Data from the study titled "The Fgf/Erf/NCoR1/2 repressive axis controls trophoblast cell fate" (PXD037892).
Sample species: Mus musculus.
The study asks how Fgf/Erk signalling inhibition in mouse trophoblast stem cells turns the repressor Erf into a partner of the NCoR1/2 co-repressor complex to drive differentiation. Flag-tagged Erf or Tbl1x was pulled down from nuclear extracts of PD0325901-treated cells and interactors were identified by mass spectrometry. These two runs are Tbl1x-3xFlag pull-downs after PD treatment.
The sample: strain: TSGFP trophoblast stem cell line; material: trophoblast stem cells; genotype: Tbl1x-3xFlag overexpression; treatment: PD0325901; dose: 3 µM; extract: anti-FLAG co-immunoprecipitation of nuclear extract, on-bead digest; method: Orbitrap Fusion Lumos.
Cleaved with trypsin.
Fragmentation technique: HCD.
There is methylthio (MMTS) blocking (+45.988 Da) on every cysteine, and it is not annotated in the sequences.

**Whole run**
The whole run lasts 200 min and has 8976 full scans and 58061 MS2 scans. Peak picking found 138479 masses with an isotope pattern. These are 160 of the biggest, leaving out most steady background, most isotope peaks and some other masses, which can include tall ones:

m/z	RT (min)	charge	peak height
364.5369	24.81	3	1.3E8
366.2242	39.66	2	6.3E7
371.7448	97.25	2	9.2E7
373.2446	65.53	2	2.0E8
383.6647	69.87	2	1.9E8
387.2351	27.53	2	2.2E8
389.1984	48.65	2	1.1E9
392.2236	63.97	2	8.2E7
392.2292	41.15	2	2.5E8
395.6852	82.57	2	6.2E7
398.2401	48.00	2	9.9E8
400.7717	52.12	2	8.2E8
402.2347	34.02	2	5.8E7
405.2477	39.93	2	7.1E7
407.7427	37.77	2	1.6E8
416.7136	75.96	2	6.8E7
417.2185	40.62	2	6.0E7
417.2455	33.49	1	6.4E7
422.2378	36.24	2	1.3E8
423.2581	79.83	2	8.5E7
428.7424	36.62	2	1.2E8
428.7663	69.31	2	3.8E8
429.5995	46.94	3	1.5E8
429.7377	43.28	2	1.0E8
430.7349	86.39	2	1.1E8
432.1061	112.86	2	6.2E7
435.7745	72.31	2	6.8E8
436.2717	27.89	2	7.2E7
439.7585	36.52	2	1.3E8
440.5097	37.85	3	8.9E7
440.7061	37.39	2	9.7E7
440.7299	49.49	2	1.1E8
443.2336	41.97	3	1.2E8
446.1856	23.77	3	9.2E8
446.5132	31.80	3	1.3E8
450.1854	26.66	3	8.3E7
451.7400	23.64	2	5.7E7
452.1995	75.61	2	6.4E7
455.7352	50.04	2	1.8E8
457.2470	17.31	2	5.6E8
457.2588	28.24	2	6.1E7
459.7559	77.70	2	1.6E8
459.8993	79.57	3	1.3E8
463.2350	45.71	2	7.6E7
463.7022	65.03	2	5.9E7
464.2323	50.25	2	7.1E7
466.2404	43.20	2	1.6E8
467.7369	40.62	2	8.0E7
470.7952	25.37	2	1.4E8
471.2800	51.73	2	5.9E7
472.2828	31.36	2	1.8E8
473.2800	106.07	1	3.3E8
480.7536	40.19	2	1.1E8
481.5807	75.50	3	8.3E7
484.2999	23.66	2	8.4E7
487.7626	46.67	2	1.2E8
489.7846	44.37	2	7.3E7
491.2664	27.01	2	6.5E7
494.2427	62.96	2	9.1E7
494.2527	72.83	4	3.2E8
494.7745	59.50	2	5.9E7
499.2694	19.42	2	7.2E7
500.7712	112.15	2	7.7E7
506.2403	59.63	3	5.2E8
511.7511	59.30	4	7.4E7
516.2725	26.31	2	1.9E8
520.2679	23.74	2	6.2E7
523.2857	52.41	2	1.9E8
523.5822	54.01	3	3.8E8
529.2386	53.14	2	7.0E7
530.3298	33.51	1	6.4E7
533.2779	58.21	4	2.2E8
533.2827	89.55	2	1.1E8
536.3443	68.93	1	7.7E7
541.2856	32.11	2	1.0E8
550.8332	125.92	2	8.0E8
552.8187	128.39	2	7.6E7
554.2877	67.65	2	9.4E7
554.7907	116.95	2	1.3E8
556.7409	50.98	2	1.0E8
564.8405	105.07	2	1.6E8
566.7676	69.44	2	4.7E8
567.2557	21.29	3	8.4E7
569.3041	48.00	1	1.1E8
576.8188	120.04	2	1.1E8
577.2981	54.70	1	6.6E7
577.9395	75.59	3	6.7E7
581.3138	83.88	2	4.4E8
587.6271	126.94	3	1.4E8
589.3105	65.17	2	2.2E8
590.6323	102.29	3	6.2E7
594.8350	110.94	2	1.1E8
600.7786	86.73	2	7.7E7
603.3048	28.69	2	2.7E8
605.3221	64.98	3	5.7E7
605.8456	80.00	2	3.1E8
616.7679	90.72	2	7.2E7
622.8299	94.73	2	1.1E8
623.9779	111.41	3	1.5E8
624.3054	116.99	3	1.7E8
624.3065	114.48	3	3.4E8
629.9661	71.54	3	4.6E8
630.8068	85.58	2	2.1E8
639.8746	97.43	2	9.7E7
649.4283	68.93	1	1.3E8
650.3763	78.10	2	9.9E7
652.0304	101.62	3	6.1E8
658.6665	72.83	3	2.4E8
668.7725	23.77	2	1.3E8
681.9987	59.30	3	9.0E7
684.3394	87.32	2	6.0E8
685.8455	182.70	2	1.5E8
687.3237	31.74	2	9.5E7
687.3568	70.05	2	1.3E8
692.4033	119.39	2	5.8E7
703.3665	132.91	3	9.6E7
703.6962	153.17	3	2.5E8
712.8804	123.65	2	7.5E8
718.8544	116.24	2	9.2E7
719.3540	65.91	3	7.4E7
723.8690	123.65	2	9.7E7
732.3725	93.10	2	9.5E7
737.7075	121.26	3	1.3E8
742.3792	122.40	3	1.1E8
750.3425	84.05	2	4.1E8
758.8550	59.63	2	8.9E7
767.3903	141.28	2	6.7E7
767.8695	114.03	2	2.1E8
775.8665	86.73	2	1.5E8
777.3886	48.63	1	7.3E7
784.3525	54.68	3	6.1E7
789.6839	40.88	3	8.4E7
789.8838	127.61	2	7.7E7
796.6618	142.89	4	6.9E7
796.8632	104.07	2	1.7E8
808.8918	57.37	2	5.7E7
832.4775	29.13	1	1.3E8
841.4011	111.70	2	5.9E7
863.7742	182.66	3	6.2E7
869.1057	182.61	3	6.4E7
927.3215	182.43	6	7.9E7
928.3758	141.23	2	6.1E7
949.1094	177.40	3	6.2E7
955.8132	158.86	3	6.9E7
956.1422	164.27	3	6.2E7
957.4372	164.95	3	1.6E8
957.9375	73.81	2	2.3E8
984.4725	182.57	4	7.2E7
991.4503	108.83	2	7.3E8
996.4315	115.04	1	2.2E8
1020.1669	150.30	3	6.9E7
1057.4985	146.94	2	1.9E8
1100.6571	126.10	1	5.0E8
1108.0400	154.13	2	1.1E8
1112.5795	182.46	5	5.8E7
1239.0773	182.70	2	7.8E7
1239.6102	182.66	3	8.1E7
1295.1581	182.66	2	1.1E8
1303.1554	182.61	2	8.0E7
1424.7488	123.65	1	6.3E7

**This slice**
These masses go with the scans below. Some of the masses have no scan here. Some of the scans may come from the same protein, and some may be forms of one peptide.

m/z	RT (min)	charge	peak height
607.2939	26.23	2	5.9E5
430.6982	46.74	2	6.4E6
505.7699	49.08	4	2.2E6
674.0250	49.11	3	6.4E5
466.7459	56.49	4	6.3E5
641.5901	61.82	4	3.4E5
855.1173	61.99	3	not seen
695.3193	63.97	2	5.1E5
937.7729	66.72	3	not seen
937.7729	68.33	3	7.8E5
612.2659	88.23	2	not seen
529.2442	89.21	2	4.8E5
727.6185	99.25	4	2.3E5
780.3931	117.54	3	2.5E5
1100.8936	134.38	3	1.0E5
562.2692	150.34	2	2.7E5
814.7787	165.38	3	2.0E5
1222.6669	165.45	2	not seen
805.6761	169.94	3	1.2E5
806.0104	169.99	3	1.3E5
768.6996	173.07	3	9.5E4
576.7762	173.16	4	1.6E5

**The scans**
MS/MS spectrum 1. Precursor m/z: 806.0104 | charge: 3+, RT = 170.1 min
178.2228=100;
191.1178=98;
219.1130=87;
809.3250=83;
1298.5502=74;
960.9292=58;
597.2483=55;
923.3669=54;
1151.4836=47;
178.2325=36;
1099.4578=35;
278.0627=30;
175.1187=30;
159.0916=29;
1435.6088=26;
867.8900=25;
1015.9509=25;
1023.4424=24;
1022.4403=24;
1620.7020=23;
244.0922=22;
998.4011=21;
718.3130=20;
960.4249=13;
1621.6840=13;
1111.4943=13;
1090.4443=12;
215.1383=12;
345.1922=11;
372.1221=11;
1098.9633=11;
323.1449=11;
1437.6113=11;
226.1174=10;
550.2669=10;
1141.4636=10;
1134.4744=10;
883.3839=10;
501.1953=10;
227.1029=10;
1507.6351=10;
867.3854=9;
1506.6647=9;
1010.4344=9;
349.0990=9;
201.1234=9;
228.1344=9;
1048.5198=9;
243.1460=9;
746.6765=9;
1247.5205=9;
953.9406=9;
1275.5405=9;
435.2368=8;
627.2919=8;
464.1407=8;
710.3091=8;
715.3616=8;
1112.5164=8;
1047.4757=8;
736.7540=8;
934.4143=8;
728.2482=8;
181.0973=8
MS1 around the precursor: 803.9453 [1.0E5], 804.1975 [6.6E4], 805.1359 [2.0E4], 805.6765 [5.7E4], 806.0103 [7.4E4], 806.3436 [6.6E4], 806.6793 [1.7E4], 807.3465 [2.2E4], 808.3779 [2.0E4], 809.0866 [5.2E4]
Peak annotations: a2 191.1178, b2 219.1130, y7 809.3250, y11 1298.5502, y16++ M+1 960.9292, y5 597.2483, y8 923.3669, y10 1151.4836, b9-H2O 1099.4578, int. CQ 278.0627, y1 175.1187, Imm-W 159.0916, y12 1435.6088, y15++ M+1 867.8900, y17-NH3++ 1015.9509, y9 M+1 1023.4424, y9 1022.4403, y14 1620.7020, y12++ 718.3130, y16++ 960.4249, y18-NH3++ 1090.4443, y18++ 1098.9633, int. NAH 323.1449, y19++ 1134.4744, y15++ 867.3854, y13 1506.6647, int. ACQ 349.0990, int. LN 228.1344, b10-NH3 1247.5205, int. CQW 464.1407
Possible sequences:
1. FACQWLNAHFEVNPDCSVSR as its M+1 isotope (99%)
Protein: AT-rich interactive domain-containing protein 2 (Arid2, E9Q7E2)

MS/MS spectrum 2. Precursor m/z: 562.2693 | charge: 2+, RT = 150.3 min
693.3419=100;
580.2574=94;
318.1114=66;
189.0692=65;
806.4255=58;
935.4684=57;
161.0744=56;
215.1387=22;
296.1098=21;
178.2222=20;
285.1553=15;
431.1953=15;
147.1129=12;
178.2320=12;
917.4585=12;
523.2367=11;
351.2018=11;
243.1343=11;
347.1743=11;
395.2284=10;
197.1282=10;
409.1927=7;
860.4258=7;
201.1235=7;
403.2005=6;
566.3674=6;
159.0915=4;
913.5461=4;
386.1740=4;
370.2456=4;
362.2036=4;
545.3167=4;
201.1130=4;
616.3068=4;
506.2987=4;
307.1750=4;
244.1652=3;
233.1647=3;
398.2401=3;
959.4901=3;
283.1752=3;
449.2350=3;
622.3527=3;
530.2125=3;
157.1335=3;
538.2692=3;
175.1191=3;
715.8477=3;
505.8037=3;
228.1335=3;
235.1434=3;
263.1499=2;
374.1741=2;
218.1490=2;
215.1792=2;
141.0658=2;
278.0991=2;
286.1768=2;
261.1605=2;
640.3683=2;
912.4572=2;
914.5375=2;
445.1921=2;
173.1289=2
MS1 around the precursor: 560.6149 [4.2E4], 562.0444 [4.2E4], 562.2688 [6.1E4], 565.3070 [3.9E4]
Peak annotations: y6 693.3419, y5 580.2574, b3 318.1114, b2 189.0692, y7 806.4255, y8 935.4684, a2 161.0744, int. EI-CO 215.1387, y2 296.1098, int. LGN 285.1553, b4 431.1953, y1 147.1129, y8-H2O 917.4585, y4 523.2367, int. EI 243.1343, y6++ 347.1743, y3 409.1927, a4 403.2005, int. ILGN 398.2401, int. NL 228.1335, int. MEI 374.1741, y2-H2O 278.0991
Possible sequences:
1. GMEILGNLCK (99%)
Protein: AT-rich interactive domain-containing protein 2 (Arid2, E9Q7E2)

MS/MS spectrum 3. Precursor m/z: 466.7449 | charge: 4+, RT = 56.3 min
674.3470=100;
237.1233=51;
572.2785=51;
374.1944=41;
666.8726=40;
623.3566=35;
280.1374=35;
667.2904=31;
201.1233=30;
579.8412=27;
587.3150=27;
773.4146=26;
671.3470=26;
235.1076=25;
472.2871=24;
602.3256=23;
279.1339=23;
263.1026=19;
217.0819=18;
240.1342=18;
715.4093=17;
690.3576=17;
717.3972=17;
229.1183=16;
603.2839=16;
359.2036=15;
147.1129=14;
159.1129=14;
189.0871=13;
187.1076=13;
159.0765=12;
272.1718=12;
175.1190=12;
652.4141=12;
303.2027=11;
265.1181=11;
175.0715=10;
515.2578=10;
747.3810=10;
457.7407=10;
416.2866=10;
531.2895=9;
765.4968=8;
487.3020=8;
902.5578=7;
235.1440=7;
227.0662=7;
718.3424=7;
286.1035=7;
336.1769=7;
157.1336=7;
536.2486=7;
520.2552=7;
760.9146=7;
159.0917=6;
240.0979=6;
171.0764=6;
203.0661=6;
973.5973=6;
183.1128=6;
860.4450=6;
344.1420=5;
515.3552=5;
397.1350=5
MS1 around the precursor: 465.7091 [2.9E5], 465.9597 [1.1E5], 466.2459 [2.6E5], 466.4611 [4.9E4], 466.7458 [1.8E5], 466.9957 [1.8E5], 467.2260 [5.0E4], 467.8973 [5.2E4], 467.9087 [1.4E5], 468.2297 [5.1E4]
Peak annotations: y13++ 666.8726, y12++ 623.3566, a2 201.1233, y11++ 579.8412, y14++ 717.3972, b2 229.1183, y1 147.1129, y6 652.4141, y3 303.2027, y4 416.2866, y7 765.4968, y9++ 487.3020, y8 902.5578, y15++ 760.9146, y9 973.5973, b3 344.1420, y5 515.3552
Possible sequences:
1. VEDSTSSGQAHIHVIGVK (99%)
Protein: AT-rich interactive domain-containing protein 2 (Arid2, E9Q7E2)

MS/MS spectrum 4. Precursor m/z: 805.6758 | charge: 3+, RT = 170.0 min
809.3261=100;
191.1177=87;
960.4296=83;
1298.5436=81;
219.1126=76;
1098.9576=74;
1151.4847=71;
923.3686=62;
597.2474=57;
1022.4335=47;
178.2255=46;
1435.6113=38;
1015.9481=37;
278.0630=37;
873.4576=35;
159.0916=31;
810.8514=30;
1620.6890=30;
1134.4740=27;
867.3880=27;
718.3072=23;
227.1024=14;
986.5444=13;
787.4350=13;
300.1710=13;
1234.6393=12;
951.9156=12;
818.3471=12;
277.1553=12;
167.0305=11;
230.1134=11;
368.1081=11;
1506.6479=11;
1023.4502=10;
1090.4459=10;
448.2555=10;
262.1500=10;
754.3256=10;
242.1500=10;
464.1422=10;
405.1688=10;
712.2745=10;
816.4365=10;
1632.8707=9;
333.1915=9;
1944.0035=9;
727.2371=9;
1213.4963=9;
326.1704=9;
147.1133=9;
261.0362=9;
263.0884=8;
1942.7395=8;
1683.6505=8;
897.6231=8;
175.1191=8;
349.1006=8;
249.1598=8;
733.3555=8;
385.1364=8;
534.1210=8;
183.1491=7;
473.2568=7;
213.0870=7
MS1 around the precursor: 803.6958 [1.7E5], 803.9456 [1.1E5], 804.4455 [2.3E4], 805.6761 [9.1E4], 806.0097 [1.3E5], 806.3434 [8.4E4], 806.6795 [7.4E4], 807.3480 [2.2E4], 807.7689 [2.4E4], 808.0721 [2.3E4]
Peak annotations: y7 809.3261, a2 191.1177, y16++ 960.4296, y11 1298.5436, b2 219.1126, y18++ 1098.9576, y10 1151.4847, y8 923.3686, y5 597.2474, y9 1022.4335, y12 1435.6113, y17-NH3++ 1015.9481, int. CQ 278.0630, Imm-W 159.0916, y14++ 810.8514, y14 1620.6890, y19++ 1134.4740, y15++ 867.3880, y12++ 718.3072, int. WL 300.1710, y16-NH3++ 951.9156, b3 368.1081, y13 1506.6479, y18-NH3++ 1090.4459, y4 448.2555, y2 262.1500, int. CQW 464.1422, y7++ 405.1688, y6 712.2745, y1 175.1191, int. ACQ 349.1006, int. PD 213.0870
Possible sequences:
1. FACQWLNAHFEVNPDCSVSR (99%)
Protein: AT-rich interactive domain-containing protein 2 (Arid2, E9Q7E2)

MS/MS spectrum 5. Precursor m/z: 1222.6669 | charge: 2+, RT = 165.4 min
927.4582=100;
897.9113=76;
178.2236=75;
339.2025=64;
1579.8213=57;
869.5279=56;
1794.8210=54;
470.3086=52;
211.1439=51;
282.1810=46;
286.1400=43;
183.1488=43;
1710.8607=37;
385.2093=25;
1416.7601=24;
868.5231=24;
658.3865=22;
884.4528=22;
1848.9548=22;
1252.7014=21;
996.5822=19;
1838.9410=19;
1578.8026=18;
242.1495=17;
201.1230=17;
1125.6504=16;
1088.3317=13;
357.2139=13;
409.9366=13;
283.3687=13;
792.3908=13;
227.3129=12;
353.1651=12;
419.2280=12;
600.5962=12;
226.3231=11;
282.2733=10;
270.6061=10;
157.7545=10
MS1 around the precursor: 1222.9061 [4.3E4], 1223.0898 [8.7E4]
Peak annotations: y8 M+1 869.5279, y4 470.3086, b3 282.1810, y8 868.5231, y6 658.3865, y11 1252.7014, y9 996.5822
Possible sequences:
1. ALPLPIQMYYQQQPISTPVVR as its M+2 isotope (80%)
2. ALPLPIQMYYQQ(+0.98)QPISTPVVR as its M+1 isotope (5%)
Either deamidation, or the instrument picked a heavier isotope.
Protein: AT-rich interactive domain-containing protein 2 (Arid2, E9Q7E2)

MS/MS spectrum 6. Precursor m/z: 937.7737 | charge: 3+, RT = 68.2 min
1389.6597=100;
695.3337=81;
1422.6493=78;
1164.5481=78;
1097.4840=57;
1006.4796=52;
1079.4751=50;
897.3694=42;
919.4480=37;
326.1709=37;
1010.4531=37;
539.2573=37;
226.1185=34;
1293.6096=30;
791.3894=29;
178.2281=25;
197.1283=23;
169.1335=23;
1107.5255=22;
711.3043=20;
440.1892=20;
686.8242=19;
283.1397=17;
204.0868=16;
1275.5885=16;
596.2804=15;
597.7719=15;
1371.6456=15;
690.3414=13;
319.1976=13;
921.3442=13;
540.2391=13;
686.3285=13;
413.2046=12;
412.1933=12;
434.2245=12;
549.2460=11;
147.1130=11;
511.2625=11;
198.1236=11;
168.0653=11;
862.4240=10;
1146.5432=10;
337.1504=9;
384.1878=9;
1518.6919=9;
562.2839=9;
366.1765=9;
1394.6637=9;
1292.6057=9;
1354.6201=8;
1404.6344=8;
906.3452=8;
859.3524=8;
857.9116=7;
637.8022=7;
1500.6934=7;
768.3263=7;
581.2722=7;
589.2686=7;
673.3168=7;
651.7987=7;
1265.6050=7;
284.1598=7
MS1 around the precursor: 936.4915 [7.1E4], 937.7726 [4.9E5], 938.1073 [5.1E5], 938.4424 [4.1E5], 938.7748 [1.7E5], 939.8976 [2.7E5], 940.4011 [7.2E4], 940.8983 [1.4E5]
Peak annotations: y14 1389.6597, y14++ 695.3337, b14 1422.6493, y12 1164.5481, b11 1097.4840, y10 1006.4796, b11-H2O 1079.4751, b9 897.3694, y9 919.4480, int. PVE 326.1709, b10 1010.4531, b5 539.2573, int. PQ 226.1185, b13 1293.6096, y7 791.3894, int. PV 197.1283, int. PV-CO 169.1335, y11 1107.5255, b7 711.3043, b4 440.1892, y14-NH3++ 686.8242, int. PQG 283.1397, b13-H2O 1275.5885, b6 596.2804, b12++ 597.7719, y14-H2O 1371.6456, y6 690.3414, y3 319.1976, b11-H2O++ 540.2391, y14-H2O++ 686.3285, int. SPVE 413.2046, a4 412.1933, y4 434.2245, b11++ 549.2460, y1 147.1130, a5 511.2625, int. PQ-CO 198.1236, y8 862.4240, y12-H2O 1146.5432, int. PQGT 384.1878, y15 1518.6919, y5 562.2839, y13 1292.6057, b14-H2O 1404.6344, y17++ 857.9116, y13-H2O++ 637.8022, y15-H2O 1500.6934, b8 768.3263, y6-NH3 673.3168, a13 1265.6050, int. SPV 284.1598
Possible sequences:
1. TSNHVGN(+0.98)GEISPVEPQGTSGATQQDTAK (98%)
Protein: AT-rich interactive domain-containing protein 2 (Arid2, E9Q7E2)

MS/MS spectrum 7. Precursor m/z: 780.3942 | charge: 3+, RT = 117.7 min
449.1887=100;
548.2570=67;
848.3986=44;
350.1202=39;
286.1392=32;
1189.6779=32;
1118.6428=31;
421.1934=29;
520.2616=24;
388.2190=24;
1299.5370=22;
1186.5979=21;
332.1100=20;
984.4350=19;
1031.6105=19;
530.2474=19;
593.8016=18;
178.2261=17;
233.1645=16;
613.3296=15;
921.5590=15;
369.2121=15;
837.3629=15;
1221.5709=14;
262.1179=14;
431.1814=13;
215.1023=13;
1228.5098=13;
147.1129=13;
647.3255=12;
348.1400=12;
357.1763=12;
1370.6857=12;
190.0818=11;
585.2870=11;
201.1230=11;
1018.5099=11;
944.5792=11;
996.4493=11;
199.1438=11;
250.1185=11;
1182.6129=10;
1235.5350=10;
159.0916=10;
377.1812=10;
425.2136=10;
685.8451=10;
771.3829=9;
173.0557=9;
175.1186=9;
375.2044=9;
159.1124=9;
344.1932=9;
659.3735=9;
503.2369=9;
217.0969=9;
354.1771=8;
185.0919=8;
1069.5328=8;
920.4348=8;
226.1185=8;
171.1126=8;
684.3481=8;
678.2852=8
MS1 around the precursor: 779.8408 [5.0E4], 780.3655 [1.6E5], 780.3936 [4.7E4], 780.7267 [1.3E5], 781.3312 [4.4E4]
Peak annotations: y9 848.3986, b3 286.1392, y13 1186.5979, y13++ 593.8016, b2 215.1023, y15 1370.6857, y2 190.0818, y13-NH3++ 585.2870, y11 1018.5099, y15++ 685.8451, b8 771.3829, y2-NH3 173.0557, b7 684.3481
Possible sequences:
1. VDAVADLSPTPSPAGIPHGPQAAGN (90%)
Protein: AT-rich interactive domain-containing protein 2 (Arid2, E9Q7E2)

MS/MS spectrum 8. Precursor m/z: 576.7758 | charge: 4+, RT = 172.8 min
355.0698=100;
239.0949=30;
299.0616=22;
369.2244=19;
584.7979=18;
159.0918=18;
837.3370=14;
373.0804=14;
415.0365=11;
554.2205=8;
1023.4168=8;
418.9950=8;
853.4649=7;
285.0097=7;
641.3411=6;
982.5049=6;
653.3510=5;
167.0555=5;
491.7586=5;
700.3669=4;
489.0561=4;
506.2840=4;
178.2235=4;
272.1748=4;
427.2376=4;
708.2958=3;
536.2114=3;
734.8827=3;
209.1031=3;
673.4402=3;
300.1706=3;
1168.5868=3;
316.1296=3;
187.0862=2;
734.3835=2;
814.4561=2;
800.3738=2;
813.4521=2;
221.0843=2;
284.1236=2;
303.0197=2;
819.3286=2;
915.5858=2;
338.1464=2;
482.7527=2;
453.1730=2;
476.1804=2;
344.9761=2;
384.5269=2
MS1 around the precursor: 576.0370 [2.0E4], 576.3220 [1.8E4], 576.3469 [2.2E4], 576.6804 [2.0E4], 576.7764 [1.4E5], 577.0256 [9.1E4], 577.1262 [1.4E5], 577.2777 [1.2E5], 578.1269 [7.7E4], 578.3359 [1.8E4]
Peak annotations: y3 369.2244, y9++ 584.7979, Imm-W 159.0918, b8 837.3370, b5 554.2205, b9 1023.4168, y7 853.4649, y10++ 641.3411, y8 982.5049, y5 653.3510, y8++ 491.7586, y4 506.2840, y2 272.1748, y7++ 427.2376, b7 708.2958, b5-H2O 536.2114, y11++ M+1 734.8827, b2 209.1031, y9 1168.5868, y11++ 734.3835, int. PGE 284.1236, b8-H2O 819.3286, b3 338.1464, y8-H2O++ 482.7527, b4 453.1730
Possible sequences:
1. AHEDTPGEWIWESLFHPPR (99%)
Protein: AT-rich interactive domain-containing protein 2 (Arid2, E9Q7E2)

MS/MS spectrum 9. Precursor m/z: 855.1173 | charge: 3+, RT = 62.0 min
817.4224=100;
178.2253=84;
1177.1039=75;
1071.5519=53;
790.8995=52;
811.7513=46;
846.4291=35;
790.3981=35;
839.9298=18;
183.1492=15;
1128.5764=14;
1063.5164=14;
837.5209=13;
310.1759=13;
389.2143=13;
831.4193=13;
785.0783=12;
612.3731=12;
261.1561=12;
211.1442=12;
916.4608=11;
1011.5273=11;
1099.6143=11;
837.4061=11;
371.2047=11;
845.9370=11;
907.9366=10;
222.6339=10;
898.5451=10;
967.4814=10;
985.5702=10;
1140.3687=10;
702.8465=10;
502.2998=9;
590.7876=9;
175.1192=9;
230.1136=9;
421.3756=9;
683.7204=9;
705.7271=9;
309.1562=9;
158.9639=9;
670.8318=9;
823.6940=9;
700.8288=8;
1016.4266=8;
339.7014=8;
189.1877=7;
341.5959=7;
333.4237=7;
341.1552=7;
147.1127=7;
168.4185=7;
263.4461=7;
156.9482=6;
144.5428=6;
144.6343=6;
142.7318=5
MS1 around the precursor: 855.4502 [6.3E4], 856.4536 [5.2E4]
Peak annotations: y22+++ 817.4224, y21++ 1177.1039, y19++ 1071.5519, a2 183.1492, y20++ 1128.5764, y3 389.2143, y2 261.1561, b2 211.1442, y10 1099.6143, y3-H2O 371.2047, y8 898.5451, y9 985.5702, y4 502.2998, int. PPN 309.1562, y1 147.1127
Possible sequences:
1. IPPNPSVHTHQQQNSPVTVIQNK (90%)
Protein: AT-rich interactive domain-containing protein 2 (Arid2, E9Q7E2)

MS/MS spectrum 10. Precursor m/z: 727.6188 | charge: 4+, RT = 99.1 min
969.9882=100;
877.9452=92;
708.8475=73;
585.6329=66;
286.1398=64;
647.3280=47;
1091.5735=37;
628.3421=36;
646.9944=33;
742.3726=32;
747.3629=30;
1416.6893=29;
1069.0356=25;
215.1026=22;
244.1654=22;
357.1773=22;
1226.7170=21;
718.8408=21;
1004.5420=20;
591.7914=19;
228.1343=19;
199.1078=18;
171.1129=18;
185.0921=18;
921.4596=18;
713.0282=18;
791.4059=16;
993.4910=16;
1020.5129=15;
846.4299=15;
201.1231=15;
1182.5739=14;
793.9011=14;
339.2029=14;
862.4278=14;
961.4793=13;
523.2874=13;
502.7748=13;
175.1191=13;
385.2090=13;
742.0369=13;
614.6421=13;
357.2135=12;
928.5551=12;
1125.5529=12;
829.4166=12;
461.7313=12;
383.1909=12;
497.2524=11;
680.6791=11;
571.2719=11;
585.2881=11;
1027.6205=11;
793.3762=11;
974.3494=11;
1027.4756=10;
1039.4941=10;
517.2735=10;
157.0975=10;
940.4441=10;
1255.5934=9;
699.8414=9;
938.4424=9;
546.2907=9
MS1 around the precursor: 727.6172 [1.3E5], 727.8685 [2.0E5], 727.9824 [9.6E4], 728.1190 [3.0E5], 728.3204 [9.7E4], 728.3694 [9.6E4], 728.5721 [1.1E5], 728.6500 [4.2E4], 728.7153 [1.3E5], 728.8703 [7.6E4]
Relative to scan 7, the neutral mass is about 568.29 Da heavier. Recurring here: that scan's b2 and b3. Shifted by that mass, divided by the ion's charge: scan 7's y9 to 1416.6893 (y13 here), y13++ to 877.9452 (y17++ here), y15++ to 969.9882 (y19++ here).
Peak annotations: y19++ 969.9882, y17++ 877.9452, y13++ 708.8475, y17+++ 585.6329, b3 286.1398, y19+++ M+1 647.3280, y19+++ 646.9944, y22+++ M+1 742.3726, y13 1416.6893, y21++ 1069.0356, b2 215.1026, int. DAVA 357.1773, y11++ 591.7914, int. PT 199.1078, int. AV 171.1129, int. SP 185.0921, y18++ 921.4596, y21+++ 713.0282, y20++ 1020.5129, int. LS 201.1231, y11 1182.5739, y15++ 793.9011, int. PAGI 339.2029, y19-NH3++ 961.4793, int. PSPAGI 523.2874, y1 175.1191, b4 385.2090, y22+++ 742.0369, y18+++ 614.6421, a4 357.2135, y10 1125.5529, int. SPTP 383.1909, y20+++ 680.6791, b6 571.2719, int. SP-CO 157.0975
Possible sequences:
1. VDAVADLSPTPSPAGIPHGPQAAGNHFQR (99%)
Protein: AT-rich interactive domain-containing protein 2 (Arid2, E9Q7E2)

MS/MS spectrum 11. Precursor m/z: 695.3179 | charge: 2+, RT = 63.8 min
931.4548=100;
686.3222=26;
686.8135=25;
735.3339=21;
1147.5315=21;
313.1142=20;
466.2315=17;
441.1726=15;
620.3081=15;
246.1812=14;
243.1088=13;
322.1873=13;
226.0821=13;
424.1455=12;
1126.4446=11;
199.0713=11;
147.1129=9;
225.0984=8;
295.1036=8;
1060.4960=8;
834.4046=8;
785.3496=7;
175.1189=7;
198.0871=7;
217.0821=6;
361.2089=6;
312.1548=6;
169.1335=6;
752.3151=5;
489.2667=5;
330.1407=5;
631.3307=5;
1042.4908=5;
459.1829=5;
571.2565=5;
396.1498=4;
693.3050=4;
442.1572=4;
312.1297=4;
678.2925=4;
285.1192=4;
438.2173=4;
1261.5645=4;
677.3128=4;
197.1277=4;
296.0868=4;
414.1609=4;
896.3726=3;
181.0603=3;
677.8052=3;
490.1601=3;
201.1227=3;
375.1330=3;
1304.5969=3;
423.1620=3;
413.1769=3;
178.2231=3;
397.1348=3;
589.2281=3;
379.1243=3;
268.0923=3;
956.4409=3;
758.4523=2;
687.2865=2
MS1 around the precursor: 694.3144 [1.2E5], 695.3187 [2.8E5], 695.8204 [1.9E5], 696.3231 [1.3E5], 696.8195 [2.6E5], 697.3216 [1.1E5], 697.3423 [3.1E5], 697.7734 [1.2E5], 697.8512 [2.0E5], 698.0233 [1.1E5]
Peak annotations: y8 931.4548, y6 735.3339, y10 1147.5315, b3-NH3 313.1142, y8++ 466.2315, b4-H2O 441.1726, y5 620.3081, y2 246.1812, b2 243.1088, b2-NH3 226.0821, b10-H2O 1126.4446, int. SE-H2O 199.0713, y1 147.1129, b2-H2O 225.0984, y9 1060.4960, y7 834.4046, int. SE 217.0821, y3 361.2089, int. PVD 312.1548, int. PV-CO 169.1335, b7-H2O 752.3151, y4 489.2667, b3 330.1407, y9-H2O 1042.4908, b4 459.1829, int. PVDMQ 571.2565, b4-NH3 442.1572, b3-H2O 312.1297, y11 1261.5645, int. PV 197.1277, int. DMQD 490.1601, int. DMQ 375.1330
Possible sequences:
1. QNSEPVDMQDVK (99%)
Protein: AT-rich interactive domain-containing protein 2 (Arid2, E9Q7E2)

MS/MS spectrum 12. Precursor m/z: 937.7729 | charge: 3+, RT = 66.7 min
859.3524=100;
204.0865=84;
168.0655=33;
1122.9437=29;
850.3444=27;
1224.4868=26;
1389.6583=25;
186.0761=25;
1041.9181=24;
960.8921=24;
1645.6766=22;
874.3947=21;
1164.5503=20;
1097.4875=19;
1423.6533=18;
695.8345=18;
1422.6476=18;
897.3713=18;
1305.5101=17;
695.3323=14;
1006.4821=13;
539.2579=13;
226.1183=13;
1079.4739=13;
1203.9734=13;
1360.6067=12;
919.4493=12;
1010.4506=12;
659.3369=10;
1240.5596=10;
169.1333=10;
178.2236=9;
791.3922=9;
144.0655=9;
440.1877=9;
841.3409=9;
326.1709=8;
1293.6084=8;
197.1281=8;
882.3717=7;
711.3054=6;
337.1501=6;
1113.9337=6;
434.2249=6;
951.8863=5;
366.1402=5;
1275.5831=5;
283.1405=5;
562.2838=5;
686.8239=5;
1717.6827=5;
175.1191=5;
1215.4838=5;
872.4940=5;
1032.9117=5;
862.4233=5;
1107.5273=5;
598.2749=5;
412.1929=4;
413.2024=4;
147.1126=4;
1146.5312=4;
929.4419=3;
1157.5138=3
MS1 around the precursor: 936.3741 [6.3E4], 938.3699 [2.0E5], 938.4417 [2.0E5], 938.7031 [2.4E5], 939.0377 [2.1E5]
Same precursor as scan 6. The peaks in common include scan 6's y7, y8, y9, y10, y11, y12, y14 and y14++.
Peak annotations: y14 1389.6583, y12 1164.5503, b11 1097.4875, b14 M+1 1423.6533, y14++ M+1 695.8345, b14 1422.6476, b9 897.3713, y14++ 695.3323, y10 1006.4821, b5 539.2579, b11-H2O 1079.4739, y9 919.4493, b10 1010.4506, y7 791.3922, b4 440.1877, int. PVE 326.1709, b13 1293.6084, b7 711.3054, y4 434.2249, int. PQG 283.1405, y5 562.2838, y14-NH3++ 686.8239, y8 862.4233, y11 1107.5273, a4 412.1929, int. SPVE 413.2024, y1 147.1126, y12-H2O 1146.5312
Possible sequences:
1. TSNHVGN(+0.98)GEISPVEPQGTSGATQQDTAK (95%)
Protein: AT-rich interactive domain-containing protein 2 (Arid2, E9Q7E2)

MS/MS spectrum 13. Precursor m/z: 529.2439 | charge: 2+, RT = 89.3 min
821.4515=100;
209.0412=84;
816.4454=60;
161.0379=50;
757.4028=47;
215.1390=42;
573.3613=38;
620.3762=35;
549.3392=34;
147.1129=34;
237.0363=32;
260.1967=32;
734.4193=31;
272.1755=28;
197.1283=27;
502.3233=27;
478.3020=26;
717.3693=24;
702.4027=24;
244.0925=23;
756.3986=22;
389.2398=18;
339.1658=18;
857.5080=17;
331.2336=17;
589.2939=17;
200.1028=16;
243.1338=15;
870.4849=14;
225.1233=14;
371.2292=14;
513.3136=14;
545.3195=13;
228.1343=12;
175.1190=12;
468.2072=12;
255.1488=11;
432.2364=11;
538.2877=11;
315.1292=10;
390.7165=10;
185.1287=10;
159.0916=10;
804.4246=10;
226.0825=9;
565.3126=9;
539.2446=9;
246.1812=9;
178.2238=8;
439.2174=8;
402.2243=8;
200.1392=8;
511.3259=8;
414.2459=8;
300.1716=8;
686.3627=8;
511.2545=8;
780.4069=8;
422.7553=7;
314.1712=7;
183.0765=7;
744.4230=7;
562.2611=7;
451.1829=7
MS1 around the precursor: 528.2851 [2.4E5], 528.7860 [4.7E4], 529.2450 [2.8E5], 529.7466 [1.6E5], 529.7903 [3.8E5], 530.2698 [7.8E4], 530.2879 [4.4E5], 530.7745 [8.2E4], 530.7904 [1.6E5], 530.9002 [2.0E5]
Peak annotations: y8 821.4515, a2 209.0412, y6 620.3762, y5 549.3392, y1 147.1129, b2 237.0363, y2 260.1967, y7 734.4193, y4 478.3020, y3 331.2336, y8-NH3 804.4246, y8-H2O++ 402.2243
Possible sequences:
1. SCSNAAFALK (99%)
Protein: AT-rich interactive domain-containing protein 2 (Arid2, E9Q7E2)

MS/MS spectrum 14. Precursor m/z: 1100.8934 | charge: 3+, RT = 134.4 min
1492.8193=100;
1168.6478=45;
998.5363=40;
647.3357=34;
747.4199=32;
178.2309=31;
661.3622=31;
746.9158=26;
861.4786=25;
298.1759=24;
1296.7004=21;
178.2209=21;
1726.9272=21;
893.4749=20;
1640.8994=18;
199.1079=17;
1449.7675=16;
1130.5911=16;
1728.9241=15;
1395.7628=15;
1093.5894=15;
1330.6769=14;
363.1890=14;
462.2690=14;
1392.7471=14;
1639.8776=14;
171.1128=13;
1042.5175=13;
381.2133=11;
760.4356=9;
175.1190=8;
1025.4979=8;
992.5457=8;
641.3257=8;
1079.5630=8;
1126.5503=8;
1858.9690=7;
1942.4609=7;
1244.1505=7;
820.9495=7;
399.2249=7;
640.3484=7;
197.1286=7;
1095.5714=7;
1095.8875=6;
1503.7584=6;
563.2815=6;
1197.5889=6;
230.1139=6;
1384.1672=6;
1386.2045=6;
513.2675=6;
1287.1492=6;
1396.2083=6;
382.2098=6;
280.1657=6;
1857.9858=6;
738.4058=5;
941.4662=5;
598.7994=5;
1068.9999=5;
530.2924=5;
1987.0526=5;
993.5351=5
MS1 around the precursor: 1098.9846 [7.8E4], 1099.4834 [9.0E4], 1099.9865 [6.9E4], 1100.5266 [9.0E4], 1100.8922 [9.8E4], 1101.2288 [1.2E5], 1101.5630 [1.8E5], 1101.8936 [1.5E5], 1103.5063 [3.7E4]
Peak annotations: y14 1492.8193, y11 1168.6478, y9 998.5363, y14++ M+1 747.4199, y6 661.3622, y14++ 746.9158, y8 861.4786, b3 298.1759, y12 1296.7004, y16 1726.9272, b2 199.1079, y13 1395.7628, y25++ 1330.6769, y4 462.2690, y15 1639.8776, a2 171.1128, b10 1042.5175, b4-H2O 381.2133, y7 760.4356, y1 175.1190, b10-NH3 1025.4979, b6 641.3257, y20++ 1079.5630, b11-NH3 1126.5503, b4 399.2249, y12-NH3++ 640.3484, int. PV 197.1286, b12-NH3 1197.5889, int. TQ 230.1139, y26-NH3++ 1386.2045, b5 513.2675, y24++ 1287.1492, int. PVQG 382.2098, b3-H2O 280.1657, y17 1857.9858, y14-NH3++ 738.4058
Possible sequences:
1. TPVTNQSSNLTATQMSFPVQGIHTVAQTVSR (99%)
Protein: AT-rich interactive domain-containing protein 2 (Arid2, E9Q7E2)

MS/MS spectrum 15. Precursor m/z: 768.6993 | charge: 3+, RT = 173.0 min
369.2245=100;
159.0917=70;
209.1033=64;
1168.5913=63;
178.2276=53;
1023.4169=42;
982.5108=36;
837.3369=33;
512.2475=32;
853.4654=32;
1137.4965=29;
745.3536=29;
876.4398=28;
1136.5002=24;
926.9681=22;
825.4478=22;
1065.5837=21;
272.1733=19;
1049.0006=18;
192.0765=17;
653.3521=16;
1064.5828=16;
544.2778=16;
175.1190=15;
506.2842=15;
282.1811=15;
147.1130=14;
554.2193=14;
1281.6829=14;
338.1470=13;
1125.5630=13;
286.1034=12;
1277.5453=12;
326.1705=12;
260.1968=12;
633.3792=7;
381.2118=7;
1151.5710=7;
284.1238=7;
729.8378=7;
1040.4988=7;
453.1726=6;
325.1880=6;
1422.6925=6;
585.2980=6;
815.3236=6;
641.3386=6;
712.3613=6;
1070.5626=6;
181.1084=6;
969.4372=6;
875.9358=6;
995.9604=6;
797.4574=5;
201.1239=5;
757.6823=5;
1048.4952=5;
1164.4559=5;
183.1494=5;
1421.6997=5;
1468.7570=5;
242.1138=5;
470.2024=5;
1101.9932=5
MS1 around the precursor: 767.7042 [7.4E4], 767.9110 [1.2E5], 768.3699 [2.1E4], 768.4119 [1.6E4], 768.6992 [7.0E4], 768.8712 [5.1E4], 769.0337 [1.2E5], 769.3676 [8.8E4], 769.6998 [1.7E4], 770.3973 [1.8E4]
The same neutral mass as scan 8, in a different charge state and at about the same time. The peaks in common include scan 8's y2, y3, y4, y5, y7, y8, y9 and y10++.
Peak annotations: y3 369.2245, Imm-W 159.0917, b2 209.1033, y9 1168.5913, b9 1023.4169, y8 982.5108, b8 837.3369, y7 853.4654, b10 M+1 1137.4965, b10 1136.5002, y2 272.1733, y5 653.3521, y1 175.1190, y4 506.2842, b5 554.2193, y10 1281.6829, b3 338.1470, y9-NH3 1151.5710, int. PGE 284.1238, b4 453.1726, y10++ 641.3386, a2 181.1084, y14++ 875.9358, int. SL 201.1239, y17++ 1048.4952, int. PGEW 470.2024
Possible sequences:
1. AHEDTPGEWIWESLFHPPR (99%)
Protein: AT-rich interactive domain-containing protein 2 (Arid2, E9Q7E2)

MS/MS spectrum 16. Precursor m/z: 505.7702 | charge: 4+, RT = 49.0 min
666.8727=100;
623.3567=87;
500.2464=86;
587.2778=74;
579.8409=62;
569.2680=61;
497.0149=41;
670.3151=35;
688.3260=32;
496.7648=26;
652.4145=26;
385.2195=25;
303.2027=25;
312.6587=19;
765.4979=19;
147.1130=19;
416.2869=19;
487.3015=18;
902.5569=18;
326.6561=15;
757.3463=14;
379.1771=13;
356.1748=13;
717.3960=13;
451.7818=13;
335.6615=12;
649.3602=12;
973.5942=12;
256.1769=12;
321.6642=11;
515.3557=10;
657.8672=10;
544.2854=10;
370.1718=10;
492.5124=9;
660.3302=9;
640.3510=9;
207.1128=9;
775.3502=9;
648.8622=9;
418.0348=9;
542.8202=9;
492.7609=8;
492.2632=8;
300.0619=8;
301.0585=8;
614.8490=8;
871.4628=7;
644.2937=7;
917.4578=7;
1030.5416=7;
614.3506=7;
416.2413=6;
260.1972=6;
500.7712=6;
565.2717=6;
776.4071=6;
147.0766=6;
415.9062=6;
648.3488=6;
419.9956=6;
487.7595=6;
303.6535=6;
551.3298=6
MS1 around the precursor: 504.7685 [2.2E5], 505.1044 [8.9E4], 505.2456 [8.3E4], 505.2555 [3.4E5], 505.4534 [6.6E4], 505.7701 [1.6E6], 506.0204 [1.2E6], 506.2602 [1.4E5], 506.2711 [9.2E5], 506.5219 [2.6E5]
Compared with scan 3, the neutral mass is about 156.10 Da heavier. Recurring here: that scan's y7, y8, y9, y9++, y11++, y12++, y13++ and y14++. Moved by the same mass: that scan's b2 to 385.2195 (b3 here), b3 to 500.2464 (b4 here).
Peak annotations: y13++ 666.8727, y12++ 623.3567, b4 500.2464, b5 587.2778, y11++ 579.8409, b5-H2O 569.2680, b6-H2O 670.3151, b6 688.3260, y6 652.4145, b3 385.2195, y3 303.2027, y7 765.4979, y1 147.1130, y4 416.2869, y9++ 487.3015, y8 902.5569, b7-H2O 757.3463, b7-H2O++ 379.1771, y14++ 717.3960, y8++ 451.7818, b6-H2O++ 335.6615, y9 973.5942, b2 256.1769, y5 515.3557, y13-H2O++ 657.8672, a6 660.3302, y10-NH3++ 542.8202, y12-NH3++ 614.8490, y12-H2O++ 614.3506, y12+++ M+1 416.2413, y12+++ 415.9062, y10++ 551.3298
Possible sequences:
1. RVEDSTSSGQAHIHVIGVK (99%)
Protein: AT-rich interactive domain-containing protein 2 (Arid2, E9Q7E2)

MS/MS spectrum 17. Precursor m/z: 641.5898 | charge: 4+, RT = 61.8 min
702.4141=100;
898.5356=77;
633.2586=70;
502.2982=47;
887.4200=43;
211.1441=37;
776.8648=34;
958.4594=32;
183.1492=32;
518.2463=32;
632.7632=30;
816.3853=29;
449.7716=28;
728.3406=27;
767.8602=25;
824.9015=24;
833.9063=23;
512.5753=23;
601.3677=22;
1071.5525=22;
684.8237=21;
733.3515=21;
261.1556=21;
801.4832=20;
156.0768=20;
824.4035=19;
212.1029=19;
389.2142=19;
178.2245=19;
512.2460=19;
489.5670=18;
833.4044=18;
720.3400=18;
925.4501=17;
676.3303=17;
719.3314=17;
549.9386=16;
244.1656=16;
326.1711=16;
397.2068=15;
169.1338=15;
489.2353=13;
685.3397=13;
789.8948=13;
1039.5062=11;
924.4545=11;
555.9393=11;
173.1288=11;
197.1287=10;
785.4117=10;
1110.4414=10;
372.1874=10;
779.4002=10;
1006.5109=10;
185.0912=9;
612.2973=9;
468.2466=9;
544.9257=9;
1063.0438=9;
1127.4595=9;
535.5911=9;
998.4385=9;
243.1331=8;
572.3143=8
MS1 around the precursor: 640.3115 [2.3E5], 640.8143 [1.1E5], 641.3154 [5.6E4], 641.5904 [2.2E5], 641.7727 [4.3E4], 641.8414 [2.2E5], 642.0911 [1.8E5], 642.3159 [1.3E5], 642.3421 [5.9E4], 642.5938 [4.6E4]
Same neutral mass as scan 9, in a different charge state and at about the same time. The peaks in common include scan 9's b2, y2, y3, y4, y8 and y19++.
Peak annotations: y6 702.4141, y8 898.5356, y4 502.2982, b2 211.1441, a2 183.1492, y8++ 449.7716, b15-NH3++ 824.9015, b15++ M+1 833.9063, y5 601.3677, y19++ 1071.5525, y2 261.1556, y7 801.4832, b15-H2O++ 824.4035, y3 389.2142, b15++ 833.4044, b14++ 789.8948, b15+++ 555.9393, y3-NH3 372.1874, y19-NH3++ 1063.0438
Possible sequences:
1. IPPNPSVHTHQQQNSPVTVIQNK (90%)
Protein: AT-rich interactive domain-containing protein 2 (Arid2, E9Q7E2)

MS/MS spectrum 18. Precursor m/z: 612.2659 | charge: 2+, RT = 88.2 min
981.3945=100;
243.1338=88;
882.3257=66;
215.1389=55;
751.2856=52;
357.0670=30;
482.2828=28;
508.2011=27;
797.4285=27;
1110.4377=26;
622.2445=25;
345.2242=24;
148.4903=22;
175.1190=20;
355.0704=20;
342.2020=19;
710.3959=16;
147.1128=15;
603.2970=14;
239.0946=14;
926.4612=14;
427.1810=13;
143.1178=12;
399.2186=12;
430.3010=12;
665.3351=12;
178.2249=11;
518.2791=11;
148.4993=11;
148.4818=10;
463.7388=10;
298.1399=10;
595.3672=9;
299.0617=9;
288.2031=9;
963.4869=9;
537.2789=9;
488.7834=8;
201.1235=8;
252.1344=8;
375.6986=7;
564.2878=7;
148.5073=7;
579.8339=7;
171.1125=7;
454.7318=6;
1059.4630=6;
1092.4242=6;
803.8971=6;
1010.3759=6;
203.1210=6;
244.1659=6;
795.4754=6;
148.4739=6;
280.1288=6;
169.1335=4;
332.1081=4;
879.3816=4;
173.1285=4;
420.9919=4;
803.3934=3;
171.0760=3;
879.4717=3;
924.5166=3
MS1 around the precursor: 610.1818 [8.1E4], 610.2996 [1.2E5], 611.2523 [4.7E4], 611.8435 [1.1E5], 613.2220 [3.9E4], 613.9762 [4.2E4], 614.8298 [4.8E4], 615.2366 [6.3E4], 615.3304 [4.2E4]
Peak annotations: y8 981.3945, b2 243.1338, y7 882.3257, a2 215.1389, y6 751.2856, y4 508.2011, y9 1110.4377, y5 622.2445, y1 175.1190, b3 342.2020, y9-H2O 1092.4242
Possible sequences:
1. IEVMENPSCR (99%)
Protein: AT-rich interactive domain-containing protein 2 (Arid2, E9Q7E2)

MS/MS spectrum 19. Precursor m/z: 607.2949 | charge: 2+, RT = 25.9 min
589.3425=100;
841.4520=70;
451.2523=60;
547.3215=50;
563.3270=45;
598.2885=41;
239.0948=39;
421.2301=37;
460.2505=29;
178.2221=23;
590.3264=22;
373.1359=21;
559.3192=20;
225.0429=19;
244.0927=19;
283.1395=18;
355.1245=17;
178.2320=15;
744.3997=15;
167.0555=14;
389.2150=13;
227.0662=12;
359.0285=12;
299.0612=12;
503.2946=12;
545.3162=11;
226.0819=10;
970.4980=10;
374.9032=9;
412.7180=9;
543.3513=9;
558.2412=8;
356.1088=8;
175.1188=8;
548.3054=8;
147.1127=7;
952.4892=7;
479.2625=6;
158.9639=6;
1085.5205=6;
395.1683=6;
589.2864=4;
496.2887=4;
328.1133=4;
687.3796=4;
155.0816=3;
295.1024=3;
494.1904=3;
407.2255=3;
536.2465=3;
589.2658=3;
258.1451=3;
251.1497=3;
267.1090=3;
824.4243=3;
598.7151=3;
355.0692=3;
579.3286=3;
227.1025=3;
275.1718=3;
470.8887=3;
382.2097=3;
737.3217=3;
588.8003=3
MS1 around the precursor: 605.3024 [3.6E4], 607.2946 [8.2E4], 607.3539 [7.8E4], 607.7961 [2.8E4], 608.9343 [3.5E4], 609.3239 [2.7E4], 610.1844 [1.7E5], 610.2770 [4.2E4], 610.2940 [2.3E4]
Peak annotations: y8 841.4520, p-H2O++ 598.2885, y8++ 421.2301, y4 460.2505, b3 373.1359, y5 559.3192, b2 244.0927, int. PGQ 283.1395, b3-H2O 355.1245, y7 744.3997, y3 389.2150, b2-NH3 227.0662, b2-H2O 226.0819, y9 970.4980, y8-NH3++ 412.7180, b3-NH3 356.1088, y1 147.1127, y9-H2O 952.4892, y10 1085.5205, y6 687.3796, y2-NH3 258.1451, y8-NH3 824.4243, y2 275.1718, int. PGQV 382.2097
Possible sequences:
1. QDEPGQVANQK (99%)
Protein: AT-rich interactive domain-containing protein 2 (Arid2, E9Q7E2)

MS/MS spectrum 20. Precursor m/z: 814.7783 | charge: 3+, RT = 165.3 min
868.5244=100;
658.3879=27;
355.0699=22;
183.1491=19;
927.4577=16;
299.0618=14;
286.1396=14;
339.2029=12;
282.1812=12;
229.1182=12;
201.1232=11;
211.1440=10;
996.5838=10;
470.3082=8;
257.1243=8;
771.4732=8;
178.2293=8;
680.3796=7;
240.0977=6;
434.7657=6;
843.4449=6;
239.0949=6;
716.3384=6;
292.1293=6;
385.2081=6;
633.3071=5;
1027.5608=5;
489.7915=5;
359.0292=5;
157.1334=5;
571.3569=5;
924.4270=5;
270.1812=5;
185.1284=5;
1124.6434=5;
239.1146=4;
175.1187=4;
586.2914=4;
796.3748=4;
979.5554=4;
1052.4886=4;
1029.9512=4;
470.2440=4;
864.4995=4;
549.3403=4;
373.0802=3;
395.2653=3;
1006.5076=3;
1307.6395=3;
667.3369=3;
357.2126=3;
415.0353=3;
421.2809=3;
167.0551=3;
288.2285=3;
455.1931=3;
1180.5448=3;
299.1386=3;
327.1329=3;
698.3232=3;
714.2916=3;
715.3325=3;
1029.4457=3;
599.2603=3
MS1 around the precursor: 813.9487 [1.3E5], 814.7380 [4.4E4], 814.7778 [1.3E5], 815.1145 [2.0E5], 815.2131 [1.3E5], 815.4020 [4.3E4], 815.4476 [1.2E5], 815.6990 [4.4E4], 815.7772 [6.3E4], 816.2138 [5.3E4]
Peak annotations: y8 868.5244, y6 658.3879, int. LP-CO 183.1491, int. STP 286.1396, int. PIQ 339.2029, b3 282.1812, int. IS 201.1232, int. LP 211.1440, y9 996.5838, y4 470.3082, int. QQ 257.1243, y7 771.4732, int. PLPIQM 680.3796, y8++ 434.7657, int. YQ 292.1293, int. STPV 385.2081, int. PIQMY 633.3071, b9 1027.5608, y9-H2O++ 489.7915, a2 157.1334, y5 571.3569, b2 185.1284, y10 1124.6434, y1 175.1187, int. PIQMYY 796.3748, y9-NH3 979.5554, int. PIQM 470.2440, b8 864.4995, int. PLPIQ 549.3403, b4 395.2653, int. LPLP 421.2809, int. YYQ 455.1931, int. YY-CO 299.1386, int. YY 327.1329
Possible sequences:
1. ALPLPIQMYYQQQPISTPVVR (99%)
Protein: AT-rich interactive domain-containing protein 2 (Arid2, E9Q7E2)

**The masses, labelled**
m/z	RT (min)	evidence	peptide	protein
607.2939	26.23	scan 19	QDEPGQVANQK	Arid2
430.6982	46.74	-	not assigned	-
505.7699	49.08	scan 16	RVEDSTSSGQAHIHVIGVK	Arid2
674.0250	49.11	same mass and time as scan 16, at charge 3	RVEDSTSSGQAHIHVIGVK	Arid2
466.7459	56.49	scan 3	VEDSTSSGQAHIHVIGVK	Arid2
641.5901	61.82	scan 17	IPPNPSVHTHQQQNSPVTVIQNK	Arid2
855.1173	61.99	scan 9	IPPNPSVHTHQQQNSPVTVIQNK	Arid2
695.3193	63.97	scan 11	QNSEPVDMQDVK	Arid2
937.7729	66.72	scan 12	TSNHVGN(+0.98)GEISPVEPQGTSGATQQDTAK	Arid2
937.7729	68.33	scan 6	TSNHVGN(+0.98)GEISPVEPQGTSGATQQDTAK	Arid2
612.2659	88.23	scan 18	IEVMENPSCR	Arid2
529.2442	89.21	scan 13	SCSNAAFALK	Arid2
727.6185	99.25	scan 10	VDAVADLSPTPSPAGIPHGPQAAGNHFQR	Arid2
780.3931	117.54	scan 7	VDAVADLSPTPSPAGIPHGPQAAGN	Arid2
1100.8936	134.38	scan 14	TPVTNQSSNLTATQMSFPVQGIHTVAQTVSR	Arid2
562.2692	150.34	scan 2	GMEILGNLCK	Arid2
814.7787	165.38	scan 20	ALPLPIQMYYQQQPISTPVVR	Arid2
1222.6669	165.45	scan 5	ALPLPIQMYYQQQPISTPVVR as its M+2 isotope (uncertain)	Arid2
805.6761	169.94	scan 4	FACQWLNAHFEVNPDCSVSR	Arid2
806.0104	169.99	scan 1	FACQWLNAHFEVNPDCSVSR as its M+1 isotope	Arid2
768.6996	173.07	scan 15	AHEDTPGEWIWESLFHPPR	Arid2
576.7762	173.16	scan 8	AHEDTPGEWIWESLFHPPR	Arid2

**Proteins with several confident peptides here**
- Scans 1, 2, 3, 4, 5, 6, 7, 8, 9, 10, 11, 12, 13, 14, 15, 16, 17, 18, 19 and 20: 15 peptides of AT-rich interactive domain-containing protein 2 (Arid2, E9Q7E2). These scans cover residues 81-90, 256-274, 374-383, 523-542, 582-600, 603-706, 1257-1266, 1333-1344, 1375-1402 and 1696-1706 of its 1828 residues.